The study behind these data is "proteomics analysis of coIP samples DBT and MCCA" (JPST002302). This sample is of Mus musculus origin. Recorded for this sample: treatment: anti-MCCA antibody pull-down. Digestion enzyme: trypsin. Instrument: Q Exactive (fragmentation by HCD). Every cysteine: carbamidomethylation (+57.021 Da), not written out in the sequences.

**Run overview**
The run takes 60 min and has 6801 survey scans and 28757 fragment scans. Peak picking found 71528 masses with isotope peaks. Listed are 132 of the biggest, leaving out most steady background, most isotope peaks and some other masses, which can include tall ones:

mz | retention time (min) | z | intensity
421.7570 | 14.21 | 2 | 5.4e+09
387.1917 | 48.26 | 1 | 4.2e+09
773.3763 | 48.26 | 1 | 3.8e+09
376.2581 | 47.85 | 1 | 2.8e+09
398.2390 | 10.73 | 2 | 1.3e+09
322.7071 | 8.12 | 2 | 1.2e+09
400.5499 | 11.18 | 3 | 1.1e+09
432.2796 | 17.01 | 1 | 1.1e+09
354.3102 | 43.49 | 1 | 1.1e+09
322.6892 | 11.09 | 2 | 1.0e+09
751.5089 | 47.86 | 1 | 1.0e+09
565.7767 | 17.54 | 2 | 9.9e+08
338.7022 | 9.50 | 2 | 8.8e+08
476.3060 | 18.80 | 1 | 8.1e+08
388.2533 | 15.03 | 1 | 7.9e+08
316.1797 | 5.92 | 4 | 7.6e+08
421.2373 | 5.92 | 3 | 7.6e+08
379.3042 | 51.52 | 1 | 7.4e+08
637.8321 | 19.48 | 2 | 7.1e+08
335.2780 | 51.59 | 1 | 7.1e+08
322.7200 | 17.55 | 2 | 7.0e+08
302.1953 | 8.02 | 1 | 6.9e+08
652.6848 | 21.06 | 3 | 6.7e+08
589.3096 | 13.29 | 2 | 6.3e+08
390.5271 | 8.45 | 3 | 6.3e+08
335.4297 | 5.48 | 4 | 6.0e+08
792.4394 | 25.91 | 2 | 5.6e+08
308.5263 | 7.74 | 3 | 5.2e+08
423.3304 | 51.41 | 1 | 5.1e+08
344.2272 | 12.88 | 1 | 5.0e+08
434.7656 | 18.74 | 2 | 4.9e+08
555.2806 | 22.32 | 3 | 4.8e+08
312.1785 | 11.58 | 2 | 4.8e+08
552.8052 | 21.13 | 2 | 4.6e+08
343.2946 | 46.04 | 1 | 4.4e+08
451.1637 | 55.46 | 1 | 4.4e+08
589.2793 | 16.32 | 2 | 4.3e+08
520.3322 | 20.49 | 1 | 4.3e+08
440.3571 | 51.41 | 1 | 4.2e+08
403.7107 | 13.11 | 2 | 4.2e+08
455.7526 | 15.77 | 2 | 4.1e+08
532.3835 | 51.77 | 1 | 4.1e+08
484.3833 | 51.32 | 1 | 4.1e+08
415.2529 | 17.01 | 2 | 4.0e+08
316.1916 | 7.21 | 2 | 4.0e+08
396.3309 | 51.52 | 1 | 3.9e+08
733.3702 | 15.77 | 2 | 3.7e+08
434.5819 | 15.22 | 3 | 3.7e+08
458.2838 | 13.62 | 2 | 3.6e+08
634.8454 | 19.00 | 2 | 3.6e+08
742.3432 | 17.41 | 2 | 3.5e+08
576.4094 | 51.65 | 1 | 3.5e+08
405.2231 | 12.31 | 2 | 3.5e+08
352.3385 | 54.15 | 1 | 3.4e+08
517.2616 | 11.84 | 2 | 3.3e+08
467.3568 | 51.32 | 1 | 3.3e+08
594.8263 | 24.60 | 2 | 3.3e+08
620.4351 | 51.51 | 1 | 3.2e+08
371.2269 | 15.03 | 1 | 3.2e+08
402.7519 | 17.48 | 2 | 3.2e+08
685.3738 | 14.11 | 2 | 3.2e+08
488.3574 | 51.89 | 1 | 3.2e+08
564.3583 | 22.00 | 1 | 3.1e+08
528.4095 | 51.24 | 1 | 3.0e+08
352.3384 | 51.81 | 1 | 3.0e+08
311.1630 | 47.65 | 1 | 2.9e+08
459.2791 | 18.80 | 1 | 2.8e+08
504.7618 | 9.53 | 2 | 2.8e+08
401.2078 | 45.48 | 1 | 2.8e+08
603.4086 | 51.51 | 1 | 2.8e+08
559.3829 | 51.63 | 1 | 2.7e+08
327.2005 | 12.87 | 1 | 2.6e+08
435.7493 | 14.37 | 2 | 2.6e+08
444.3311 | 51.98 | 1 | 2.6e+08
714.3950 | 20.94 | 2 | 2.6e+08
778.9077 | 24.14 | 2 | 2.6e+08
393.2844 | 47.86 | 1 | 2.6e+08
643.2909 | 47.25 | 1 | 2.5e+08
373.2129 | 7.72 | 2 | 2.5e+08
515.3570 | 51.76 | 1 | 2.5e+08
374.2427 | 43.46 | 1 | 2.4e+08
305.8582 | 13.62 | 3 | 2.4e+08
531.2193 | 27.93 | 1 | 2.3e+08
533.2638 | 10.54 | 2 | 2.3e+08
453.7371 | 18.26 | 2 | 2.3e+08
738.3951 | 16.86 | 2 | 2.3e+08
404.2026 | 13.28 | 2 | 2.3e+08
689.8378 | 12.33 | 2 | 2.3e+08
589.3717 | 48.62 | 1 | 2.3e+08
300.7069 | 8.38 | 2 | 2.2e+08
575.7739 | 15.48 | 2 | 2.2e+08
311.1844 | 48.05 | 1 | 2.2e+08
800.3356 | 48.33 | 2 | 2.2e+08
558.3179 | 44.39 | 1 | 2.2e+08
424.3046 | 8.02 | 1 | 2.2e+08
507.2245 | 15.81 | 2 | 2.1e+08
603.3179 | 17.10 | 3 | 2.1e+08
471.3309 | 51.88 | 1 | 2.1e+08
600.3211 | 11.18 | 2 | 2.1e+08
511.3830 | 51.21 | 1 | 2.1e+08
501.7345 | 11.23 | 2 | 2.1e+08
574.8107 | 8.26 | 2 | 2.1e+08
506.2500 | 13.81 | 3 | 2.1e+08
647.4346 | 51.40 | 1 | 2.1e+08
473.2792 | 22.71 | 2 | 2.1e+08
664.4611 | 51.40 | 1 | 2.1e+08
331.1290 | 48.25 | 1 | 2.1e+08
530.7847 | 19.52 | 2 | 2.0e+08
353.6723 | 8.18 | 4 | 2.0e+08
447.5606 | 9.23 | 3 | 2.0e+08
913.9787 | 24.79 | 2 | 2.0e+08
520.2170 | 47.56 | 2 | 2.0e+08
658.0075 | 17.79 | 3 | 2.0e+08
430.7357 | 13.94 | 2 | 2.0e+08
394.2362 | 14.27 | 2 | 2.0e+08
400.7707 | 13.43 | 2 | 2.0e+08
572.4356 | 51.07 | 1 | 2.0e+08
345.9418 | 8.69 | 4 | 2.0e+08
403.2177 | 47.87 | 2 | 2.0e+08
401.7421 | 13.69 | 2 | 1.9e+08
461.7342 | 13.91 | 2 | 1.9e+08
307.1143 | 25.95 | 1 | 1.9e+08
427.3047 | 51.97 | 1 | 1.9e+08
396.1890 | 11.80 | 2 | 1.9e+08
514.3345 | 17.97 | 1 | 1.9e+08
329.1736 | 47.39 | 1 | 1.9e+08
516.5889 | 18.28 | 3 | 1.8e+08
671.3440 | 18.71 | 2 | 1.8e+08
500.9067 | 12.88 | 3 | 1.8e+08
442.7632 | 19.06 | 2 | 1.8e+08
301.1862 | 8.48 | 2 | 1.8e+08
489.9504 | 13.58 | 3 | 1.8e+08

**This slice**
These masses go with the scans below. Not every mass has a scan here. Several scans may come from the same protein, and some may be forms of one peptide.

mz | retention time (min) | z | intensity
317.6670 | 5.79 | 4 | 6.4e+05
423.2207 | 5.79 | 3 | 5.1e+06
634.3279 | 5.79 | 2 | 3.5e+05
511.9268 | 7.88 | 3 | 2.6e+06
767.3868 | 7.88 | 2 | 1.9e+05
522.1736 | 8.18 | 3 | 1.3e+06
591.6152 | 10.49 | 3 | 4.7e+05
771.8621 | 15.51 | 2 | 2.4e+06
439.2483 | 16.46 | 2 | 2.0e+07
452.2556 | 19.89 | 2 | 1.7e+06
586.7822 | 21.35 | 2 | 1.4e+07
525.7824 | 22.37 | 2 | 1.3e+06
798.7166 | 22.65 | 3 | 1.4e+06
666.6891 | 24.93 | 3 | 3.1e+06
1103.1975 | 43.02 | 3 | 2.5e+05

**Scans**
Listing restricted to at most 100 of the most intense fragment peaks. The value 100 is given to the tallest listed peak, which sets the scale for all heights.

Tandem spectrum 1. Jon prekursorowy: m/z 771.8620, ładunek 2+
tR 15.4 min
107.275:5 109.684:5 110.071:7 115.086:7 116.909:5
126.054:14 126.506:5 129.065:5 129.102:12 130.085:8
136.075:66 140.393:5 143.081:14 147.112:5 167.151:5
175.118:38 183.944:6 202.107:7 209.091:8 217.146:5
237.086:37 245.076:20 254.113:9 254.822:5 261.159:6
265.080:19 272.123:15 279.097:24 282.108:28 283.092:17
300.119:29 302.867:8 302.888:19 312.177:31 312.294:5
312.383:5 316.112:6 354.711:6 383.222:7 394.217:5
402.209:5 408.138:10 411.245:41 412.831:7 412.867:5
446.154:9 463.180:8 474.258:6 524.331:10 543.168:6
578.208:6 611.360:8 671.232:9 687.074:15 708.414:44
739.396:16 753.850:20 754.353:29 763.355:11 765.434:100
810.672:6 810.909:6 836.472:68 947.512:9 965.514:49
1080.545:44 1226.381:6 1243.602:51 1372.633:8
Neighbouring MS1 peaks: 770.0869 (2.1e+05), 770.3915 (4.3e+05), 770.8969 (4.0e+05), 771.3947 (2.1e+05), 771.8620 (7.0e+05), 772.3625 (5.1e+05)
Fragment assignments:
175.118: y1
312.177: y2
411.245: y3
524.331: y4
611.360: y5
708.414: y6
354.711: y6++
765.434: y7
383.222: y7++
836.472: y8
965.514: y9
1080.545: y10
1243.602: y11
300.119: b2
463.180: b3
578.208: b4
394.217: y3-NH3
947.512: y9-H2O
474.258: y9-H2O++
282.108: b2-H2O
283.092: b2-NH3
446.154: b3-NH3
143.081: a1
272.123: a2
763.355: precursor-NH3++
129.065: internal-AG
245.076: internal-DE
279.097: internal-YD
316.112: internal-DEA
408.138: internal-EYD
110.071: Imm-H
136.075: Imm-Y
Match: [+42.0106]-QEYDEAGPSIVHR
Match probability: 80%

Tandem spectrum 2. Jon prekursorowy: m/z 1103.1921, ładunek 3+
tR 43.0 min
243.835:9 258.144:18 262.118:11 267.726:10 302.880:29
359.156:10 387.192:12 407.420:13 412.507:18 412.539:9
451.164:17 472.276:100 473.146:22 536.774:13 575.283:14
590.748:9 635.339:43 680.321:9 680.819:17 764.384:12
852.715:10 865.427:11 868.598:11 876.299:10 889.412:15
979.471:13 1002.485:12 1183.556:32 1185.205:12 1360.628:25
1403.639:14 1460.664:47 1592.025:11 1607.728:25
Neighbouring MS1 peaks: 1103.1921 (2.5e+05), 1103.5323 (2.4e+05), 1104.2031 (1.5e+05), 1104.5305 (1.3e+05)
Fragment assignments: none
Match: not identified

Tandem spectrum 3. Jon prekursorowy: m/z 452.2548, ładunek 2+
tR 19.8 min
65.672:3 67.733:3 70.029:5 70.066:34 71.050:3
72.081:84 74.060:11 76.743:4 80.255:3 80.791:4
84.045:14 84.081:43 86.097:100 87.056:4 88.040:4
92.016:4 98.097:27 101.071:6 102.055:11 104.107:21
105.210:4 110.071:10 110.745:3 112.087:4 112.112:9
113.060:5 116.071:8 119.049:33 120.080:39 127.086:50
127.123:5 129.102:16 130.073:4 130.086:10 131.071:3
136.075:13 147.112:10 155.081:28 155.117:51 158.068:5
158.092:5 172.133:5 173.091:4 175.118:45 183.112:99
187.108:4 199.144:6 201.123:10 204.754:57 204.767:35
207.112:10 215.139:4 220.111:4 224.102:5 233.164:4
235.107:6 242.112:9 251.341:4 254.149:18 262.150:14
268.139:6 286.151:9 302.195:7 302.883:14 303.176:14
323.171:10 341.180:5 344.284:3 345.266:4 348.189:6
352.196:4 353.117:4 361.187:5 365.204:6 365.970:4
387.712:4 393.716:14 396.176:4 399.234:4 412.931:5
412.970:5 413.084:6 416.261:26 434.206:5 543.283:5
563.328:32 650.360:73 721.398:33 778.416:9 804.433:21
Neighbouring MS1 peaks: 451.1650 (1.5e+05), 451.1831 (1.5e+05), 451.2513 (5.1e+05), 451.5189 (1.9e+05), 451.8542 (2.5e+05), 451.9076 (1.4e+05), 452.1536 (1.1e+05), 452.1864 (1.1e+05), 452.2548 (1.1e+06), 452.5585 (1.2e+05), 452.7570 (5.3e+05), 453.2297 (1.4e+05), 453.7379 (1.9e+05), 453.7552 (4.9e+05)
Fragment assignments:
175.118: y1
303.176: y2
416.261: y3
563.328: y4
650.360: y5
721.398: y6
778.416: y7
183.112: b2
254.149: b3
341.180: b4
158.092: y1-NH3
286.151: y2-NH3
399.234: y3-NH3
352.196: y6-H2O++
323.171: b4-H2O
98.097: a1
155.117: a2
207.112: internal-SF-CO
235.107: internal-SF
348.189: internal-SFL
72.081: Imm-V
84.045: Imm-Q-NH3
86.097: Imm-L/I
101.071: Imm-Q
112.087: Imm-R-NH3
120.080: Imm-F
Match: [+26.0157]-VGASFLQR
Match probability: 85%

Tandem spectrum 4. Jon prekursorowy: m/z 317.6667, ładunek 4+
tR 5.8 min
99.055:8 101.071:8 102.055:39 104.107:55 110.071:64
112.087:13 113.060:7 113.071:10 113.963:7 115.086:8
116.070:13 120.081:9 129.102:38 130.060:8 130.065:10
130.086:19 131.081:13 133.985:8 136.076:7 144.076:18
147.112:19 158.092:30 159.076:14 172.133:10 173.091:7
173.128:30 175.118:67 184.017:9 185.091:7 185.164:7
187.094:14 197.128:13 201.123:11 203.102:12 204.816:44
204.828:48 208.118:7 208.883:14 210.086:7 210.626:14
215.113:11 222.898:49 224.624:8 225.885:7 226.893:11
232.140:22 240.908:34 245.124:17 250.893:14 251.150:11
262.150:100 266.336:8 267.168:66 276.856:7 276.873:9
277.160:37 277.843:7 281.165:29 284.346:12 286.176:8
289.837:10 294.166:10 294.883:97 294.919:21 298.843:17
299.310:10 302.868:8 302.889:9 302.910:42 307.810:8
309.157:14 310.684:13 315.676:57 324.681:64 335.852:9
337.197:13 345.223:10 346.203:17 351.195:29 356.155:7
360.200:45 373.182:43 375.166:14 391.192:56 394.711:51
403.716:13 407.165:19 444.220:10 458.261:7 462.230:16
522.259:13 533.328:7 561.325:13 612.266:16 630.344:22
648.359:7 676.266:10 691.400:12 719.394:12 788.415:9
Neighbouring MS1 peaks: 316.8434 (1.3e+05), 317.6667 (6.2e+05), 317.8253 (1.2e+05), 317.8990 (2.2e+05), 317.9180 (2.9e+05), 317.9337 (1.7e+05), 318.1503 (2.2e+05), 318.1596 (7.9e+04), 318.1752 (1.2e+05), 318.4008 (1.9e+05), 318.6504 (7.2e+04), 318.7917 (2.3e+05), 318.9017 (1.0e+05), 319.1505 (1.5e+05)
Fragment assignments:
175.118: y1
262.150: y2
391.192: y3
462.230: y4
294.166: b2
224.624: b4++
561.325: b5
281.165: b5++
648.359: b6
324.681: b6++
719.394: b7
360.200: b7++
403.716: b8++
158.092: y1-NH3
245.124: y2-NH3
373.182: y3-H2O
187.094: y3-H2O++
444.220: y4-H2O
630.344: b6-H2O
315.676: b6-H2O++
788.415: b8-H2O
394.711: b8-H2O++
533.328: a5
691.400: a7
102.055: Imm-E
110.071: Imm-H
112.087: Imm-R-NH3
Match: HRGPLSASAESR
Match probability: 99%

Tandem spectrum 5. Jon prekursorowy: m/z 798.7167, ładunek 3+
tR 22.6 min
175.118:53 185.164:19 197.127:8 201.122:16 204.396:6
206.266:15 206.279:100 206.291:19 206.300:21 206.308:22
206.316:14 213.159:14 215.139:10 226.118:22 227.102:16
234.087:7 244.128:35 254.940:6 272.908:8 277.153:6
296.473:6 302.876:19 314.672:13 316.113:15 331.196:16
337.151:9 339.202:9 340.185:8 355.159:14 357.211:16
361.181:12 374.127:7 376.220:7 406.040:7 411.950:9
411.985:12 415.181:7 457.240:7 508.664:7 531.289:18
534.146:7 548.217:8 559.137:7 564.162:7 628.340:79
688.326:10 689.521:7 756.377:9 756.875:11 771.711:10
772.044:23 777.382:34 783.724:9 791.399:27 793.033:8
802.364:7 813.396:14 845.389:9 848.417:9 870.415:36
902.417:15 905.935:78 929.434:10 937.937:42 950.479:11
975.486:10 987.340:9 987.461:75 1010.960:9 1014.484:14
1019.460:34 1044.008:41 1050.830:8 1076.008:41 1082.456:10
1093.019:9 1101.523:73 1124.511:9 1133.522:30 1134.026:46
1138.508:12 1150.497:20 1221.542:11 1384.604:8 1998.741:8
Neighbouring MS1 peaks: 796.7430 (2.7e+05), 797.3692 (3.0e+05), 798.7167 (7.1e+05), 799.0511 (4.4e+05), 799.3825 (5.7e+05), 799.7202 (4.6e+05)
Fragment assignments: none
Match: no peptide assigned

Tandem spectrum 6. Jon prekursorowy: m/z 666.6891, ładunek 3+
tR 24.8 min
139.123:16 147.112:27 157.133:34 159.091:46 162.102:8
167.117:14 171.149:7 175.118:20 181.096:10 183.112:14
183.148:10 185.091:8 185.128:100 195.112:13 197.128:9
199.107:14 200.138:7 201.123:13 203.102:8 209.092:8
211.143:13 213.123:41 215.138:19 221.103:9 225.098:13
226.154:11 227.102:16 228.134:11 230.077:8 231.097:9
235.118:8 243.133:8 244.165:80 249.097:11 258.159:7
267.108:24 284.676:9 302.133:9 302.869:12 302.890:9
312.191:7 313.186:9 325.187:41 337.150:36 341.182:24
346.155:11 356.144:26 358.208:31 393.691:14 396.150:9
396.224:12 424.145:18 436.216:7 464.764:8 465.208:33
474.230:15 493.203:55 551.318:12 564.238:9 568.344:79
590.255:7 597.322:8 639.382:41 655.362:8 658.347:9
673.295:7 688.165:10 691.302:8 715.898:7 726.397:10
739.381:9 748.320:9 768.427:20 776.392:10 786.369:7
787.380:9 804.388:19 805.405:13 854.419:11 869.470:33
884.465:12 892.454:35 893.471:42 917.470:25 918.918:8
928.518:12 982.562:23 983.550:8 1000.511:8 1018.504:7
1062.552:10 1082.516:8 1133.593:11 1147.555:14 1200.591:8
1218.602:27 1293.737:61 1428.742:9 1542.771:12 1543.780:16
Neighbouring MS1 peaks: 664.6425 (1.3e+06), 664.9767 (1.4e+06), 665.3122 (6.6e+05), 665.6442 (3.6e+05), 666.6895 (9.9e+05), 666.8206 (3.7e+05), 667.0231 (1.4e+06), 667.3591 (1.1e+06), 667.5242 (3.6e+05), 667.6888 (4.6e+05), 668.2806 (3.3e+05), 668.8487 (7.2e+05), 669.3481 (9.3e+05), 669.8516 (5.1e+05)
Fragment assignments:
147.112: y1
244.165: y2
358.208: y3
568.344: y5
284.676: y5++
639.382: y6
768.427: y7
869.470: y8
982.562: y9
1293.737: y12
715.898: y13++
893.471: y16++
213.123: b2
226.154: y2-H2O
341.182: y3-NH3
551.318: y5-NH3
884.465: y16-H2O++
195.112: b2-H2O
917.470: b17-H2O++
185.128: a2
302.133: internal-TEA
312.191: internal-PTL
325.187: internal-PLN
356.144: internal-PEE
396.150: internal-EEH
396.224: internal-APLN
465.208: internal-EHPT
493.203: internal-PEEH
590.255: internal-PEEHP
655.362: internal-PTLLTE
691.302: internal-PEEHPT
Match: [+42.0106]-VAPEEHPTLLTEAPLNPK
Match probability: 85%

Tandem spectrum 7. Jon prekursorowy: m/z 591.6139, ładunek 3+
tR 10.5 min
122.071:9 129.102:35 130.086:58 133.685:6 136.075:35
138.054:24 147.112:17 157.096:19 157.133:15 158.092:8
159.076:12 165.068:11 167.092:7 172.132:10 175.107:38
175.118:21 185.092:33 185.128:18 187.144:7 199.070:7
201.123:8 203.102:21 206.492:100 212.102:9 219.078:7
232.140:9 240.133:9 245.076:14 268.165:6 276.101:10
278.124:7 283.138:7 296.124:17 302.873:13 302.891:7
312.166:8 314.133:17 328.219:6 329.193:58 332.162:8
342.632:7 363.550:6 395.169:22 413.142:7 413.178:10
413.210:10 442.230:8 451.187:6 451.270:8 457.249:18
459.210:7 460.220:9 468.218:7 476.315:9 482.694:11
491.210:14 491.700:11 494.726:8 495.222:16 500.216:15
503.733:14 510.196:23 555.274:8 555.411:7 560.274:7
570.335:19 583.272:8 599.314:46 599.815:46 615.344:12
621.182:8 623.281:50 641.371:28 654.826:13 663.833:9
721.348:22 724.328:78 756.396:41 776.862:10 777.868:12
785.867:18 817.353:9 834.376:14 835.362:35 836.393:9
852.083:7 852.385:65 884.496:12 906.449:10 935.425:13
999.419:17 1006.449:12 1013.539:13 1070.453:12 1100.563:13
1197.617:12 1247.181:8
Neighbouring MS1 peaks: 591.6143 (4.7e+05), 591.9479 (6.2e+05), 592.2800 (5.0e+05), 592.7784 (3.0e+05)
Fragment assignments:
175.118: y1
232.140: y2
329.193: y3
457.249: y4
570.335: y5
641.371: y6
756.396: y7
884.496: y8
1013.539: y9
1100.563: y10
1197.617: y11
599.314: y11++
663.833: y12++
721.348: y13++
785.867: y14++
836.393: y15++
203.102: b2
158.092: y1-NH3
312.166: y3-NH3
654.826: y12-H2O++
776.862: y14-H2O++
185.092: b2-H2O
314.133: b3-H2O
999.419: b9-H2O
500.216: b9-H2O++
175.107: a2
283.138: internal-QPG
442.230: internal-PSEK
599.815: y11++ isotope
Match: TTEDEPSEKDALQPGR
Match probability: 99%

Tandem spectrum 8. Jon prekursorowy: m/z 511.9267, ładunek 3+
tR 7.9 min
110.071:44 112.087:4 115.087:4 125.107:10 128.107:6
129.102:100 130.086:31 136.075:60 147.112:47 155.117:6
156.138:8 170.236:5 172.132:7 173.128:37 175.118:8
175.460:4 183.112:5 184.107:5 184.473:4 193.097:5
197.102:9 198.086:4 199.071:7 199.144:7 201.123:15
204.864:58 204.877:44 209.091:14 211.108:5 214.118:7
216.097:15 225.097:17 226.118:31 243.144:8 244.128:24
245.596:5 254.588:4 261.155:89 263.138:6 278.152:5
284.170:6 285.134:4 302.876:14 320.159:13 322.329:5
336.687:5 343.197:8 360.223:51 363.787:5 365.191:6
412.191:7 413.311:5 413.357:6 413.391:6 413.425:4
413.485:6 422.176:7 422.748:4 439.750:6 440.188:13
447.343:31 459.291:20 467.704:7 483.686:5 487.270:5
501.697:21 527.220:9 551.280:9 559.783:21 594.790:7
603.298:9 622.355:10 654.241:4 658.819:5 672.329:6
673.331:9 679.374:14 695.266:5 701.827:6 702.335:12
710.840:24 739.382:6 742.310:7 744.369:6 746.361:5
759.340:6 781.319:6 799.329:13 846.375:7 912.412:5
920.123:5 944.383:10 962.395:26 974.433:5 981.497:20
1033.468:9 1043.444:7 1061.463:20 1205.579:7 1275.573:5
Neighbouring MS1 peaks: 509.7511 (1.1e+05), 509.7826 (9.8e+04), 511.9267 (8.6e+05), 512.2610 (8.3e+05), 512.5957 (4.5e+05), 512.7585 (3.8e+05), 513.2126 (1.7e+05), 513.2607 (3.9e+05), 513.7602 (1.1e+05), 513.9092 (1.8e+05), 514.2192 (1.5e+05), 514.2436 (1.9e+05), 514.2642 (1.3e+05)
Fragment assignments:
147.112: y1
261.155: y2
360.223: y3
459.291: y4
622.355: y5
679.374: y6
981.497: y9
559.783: y10++
1205.579: y11
603.298: y11++
710.840: y13++
201.123: b2
912.412: b9
129.102: y1-H2O
130.086: y1-NH3
243.144: y2-H2O
244.128: y2-NH3
343.197: y3-NH3
594.790: y11-NH3++
658.819: y12-NH3++
702.335: y13-NH3++
183.112: b2-H2O
173.128: a2
197.102: internal-SH-CO
198.086: internal-SQ-H2O
199.144: internal-VV
214.118: internal-VN
216.097: internal-SQ
225.097: internal-SH
263.138: internal-YV
320.159: internal-GYV
440.188: internal-SQSH
110.071: Imm-H
136.075: Imm-Y
Match: LSQSHSNTGYVVNK
Match probability: 99%

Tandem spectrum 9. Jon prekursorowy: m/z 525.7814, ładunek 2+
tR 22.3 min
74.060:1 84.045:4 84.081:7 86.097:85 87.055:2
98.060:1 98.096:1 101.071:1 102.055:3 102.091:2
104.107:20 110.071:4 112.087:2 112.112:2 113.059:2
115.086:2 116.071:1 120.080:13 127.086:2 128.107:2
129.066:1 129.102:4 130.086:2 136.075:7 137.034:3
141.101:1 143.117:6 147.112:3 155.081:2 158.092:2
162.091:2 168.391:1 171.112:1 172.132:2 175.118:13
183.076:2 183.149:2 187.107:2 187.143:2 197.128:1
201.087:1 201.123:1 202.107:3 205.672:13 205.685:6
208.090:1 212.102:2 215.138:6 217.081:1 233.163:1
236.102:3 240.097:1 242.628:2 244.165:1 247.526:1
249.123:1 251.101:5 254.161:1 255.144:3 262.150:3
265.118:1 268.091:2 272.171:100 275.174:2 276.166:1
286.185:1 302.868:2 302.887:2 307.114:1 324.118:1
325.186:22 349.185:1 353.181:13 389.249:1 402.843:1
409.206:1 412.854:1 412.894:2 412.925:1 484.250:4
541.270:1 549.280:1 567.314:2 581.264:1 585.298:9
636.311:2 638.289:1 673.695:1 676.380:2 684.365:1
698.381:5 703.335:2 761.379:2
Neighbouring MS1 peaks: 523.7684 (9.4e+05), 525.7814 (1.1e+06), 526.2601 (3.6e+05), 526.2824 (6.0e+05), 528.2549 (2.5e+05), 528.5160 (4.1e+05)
Fragment assignments:
175.118: y1
272.171: y2
484.250: y4
585.298: y5
698.381: y6
183.076: b2
240.097: b3
353.181: b4
567.314: b6
158.092: y1-NH3
254.161: y2-H2O
255.144: y2-NH3
761.379: b8-H2O
84.045: a1
155.081: a2
212.102: a3
325.186: a4
129.066: internal-AG
143.117: internal-GL-CO
171.112: internal-GL
187.143: internal-LT-CO
197.128: internal-LT-H2O
215.138: internal-LT
74.060: Imm-T
86.097: Imm-L/I
101.071: Imm-Q
112.087: Imm-R-NH3
Match: [-17.0265]-QAGLLTPDPR
Match probability: 99%

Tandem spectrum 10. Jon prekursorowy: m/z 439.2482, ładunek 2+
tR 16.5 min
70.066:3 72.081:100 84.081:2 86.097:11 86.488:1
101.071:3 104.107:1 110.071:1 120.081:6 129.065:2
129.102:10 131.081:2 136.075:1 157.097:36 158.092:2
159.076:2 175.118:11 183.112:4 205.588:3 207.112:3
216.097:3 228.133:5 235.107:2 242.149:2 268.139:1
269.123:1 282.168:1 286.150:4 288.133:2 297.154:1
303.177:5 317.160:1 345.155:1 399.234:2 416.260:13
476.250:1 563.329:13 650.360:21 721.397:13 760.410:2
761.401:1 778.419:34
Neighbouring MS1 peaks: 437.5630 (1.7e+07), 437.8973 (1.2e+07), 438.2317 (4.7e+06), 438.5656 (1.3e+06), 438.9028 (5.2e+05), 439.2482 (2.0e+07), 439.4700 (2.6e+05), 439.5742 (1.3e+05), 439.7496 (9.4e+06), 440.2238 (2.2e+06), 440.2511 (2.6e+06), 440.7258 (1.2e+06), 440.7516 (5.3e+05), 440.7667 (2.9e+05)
Against scan 3, this peptide measures about 26.01 Da lighter. Recurring here: scan 3's y1, y2, y3, y4, y5, y6 and y7. Shifted by that mass: scan 3's b2 to 157.097, b3 to 228.133.
Fragment assignments:
175.118: y1
303.177: y2
416.260: y3
563.329: y4
282.168: y4++
650.360: y5
721.397: y6
778.419: y7
157.097: b2
228.133: b3
158.092: y1-NH3
286.150: y2-NH3
399.234: y3-NH3
760.410: y7-H2O
297.154: b4-H2O
129.102: a2
129.065: internal-GA
131.081: internal-AS-CO
159.076: internal-AS
207.112: internal-SF-CO
216.097: internal-GAS
235.107: internal-SF
242.149: internal-LQ
476.250: internal-SFLQ
72.081: Imm-V
86.097: Imm-L/I
101.071: Imm-Q
120.081: Imm-F
Match: VGASFLQR
Match probability: 99%

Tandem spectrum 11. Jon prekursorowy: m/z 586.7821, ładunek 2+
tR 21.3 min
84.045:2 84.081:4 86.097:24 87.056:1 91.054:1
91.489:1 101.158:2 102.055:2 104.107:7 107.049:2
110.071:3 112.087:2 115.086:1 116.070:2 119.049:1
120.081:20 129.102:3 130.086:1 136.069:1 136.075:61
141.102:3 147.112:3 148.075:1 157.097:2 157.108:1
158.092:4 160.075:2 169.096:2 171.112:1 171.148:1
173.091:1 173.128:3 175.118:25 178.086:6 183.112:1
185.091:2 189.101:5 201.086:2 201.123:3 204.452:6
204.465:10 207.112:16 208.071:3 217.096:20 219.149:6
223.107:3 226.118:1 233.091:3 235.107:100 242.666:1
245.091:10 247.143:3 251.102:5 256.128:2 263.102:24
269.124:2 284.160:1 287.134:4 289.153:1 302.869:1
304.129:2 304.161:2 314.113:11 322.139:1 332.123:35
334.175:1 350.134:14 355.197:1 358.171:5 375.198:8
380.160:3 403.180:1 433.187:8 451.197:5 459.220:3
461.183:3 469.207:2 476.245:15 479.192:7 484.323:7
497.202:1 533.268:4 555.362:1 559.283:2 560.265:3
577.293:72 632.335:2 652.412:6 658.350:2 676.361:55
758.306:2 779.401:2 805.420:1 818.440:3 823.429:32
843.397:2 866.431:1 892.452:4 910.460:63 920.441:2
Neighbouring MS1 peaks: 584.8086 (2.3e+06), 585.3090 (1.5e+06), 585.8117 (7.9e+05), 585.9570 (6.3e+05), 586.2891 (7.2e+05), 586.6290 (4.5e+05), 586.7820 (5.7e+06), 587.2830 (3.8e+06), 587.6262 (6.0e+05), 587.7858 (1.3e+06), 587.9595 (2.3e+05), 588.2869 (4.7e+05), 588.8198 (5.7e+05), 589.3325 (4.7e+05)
Fragment assignments:
175.118: y1
304.161: y2
375.198: y3
476.245: y4
577.293: y5
289.153: y5++
676.361: y6
823.429: y7
910.460: y8
263.102: b2
350.134: b3
497.202: b4
157.108: y1-H2O
158.092: y1-NH3
287.134: y2-NH3
358.171: y3-NH3
459.220: y4-NH3
559.283: y5-H2O
560.265: y5-NH3
658.350: y6-H2O
805.420: y7-H2O
892.452: y8-H2O
245.091: b2-H2O
332.123: b3-H2O
479.192: b4-H2O
235.107: a2
322.139: a3
469.207: a4
173.091: internal-TA
173.128: internal-VT-CO
183.112: internal-VT-H2O
201.086: internal-AE
201.123: internal-VT
219.149: internal-FV-CO
223.107: internal-YS-CO
233.091: internal-YS-H2O
247.143: internal-FV
251.102: internal-YS
334.175: internal-SFV
403.180: internal-TTAE
84.045: Imm-E-H2O
102.055: Imm-E
112.087: Imm-R-NH3
120.081: Imm-F
136.075: Imm-Y
Match: [+42.0106]-GYSFVTTAER
Match probability: 85%

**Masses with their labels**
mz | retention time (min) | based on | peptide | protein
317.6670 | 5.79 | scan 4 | HRGPLSASAESR | Mrps9
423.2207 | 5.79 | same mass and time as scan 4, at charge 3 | HRGPLSASAESR | Mrps9
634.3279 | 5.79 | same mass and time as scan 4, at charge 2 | HRGPLSASAESR | Mrps9
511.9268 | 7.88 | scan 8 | LSQSHSNTGYVVNK | Cavin4
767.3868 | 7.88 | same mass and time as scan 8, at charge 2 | LSQSHSNTGYVVNK | Cavin4
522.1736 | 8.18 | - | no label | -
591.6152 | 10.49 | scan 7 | TTEDEPSEKDALQPGR | Fbp2
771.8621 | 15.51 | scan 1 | [+42.0106]-QEYDEAGPSIVHR (uncertain) | Actc1 (or a close relative), if the peptide is right
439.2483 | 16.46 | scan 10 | VGASFLQR | Got2
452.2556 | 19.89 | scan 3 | [+26.0157]-VGASFLQR | Got2
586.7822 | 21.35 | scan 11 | [+42.0106]-GYSFVTTAER | Actc1 (or a close relative)
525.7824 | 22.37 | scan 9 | [-17.0265]-QAGLLTPDPR | Mrps9
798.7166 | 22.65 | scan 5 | no label | -
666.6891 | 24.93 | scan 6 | [+42.0106]-VAPEEHPTLLTEAPLNPK | Actc1 (or a close relative)
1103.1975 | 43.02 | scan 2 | no label | -

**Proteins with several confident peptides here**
- Scans 4 and 9: 2 peptides of Small ribosomal subunit protein uS9m (Mrps9, Q9D7N3). These scans cover residues 175-186 and 360-369 of its 390 residues.
- Scans 6 and 11: 2 peptides of Actin, alpha cardiac muscle 1 (Actc1, P68033). These scans cover residues 98-115 and 199-208 of its 377 residues. Each could also come from a close relative. Scan 1 may belong here too.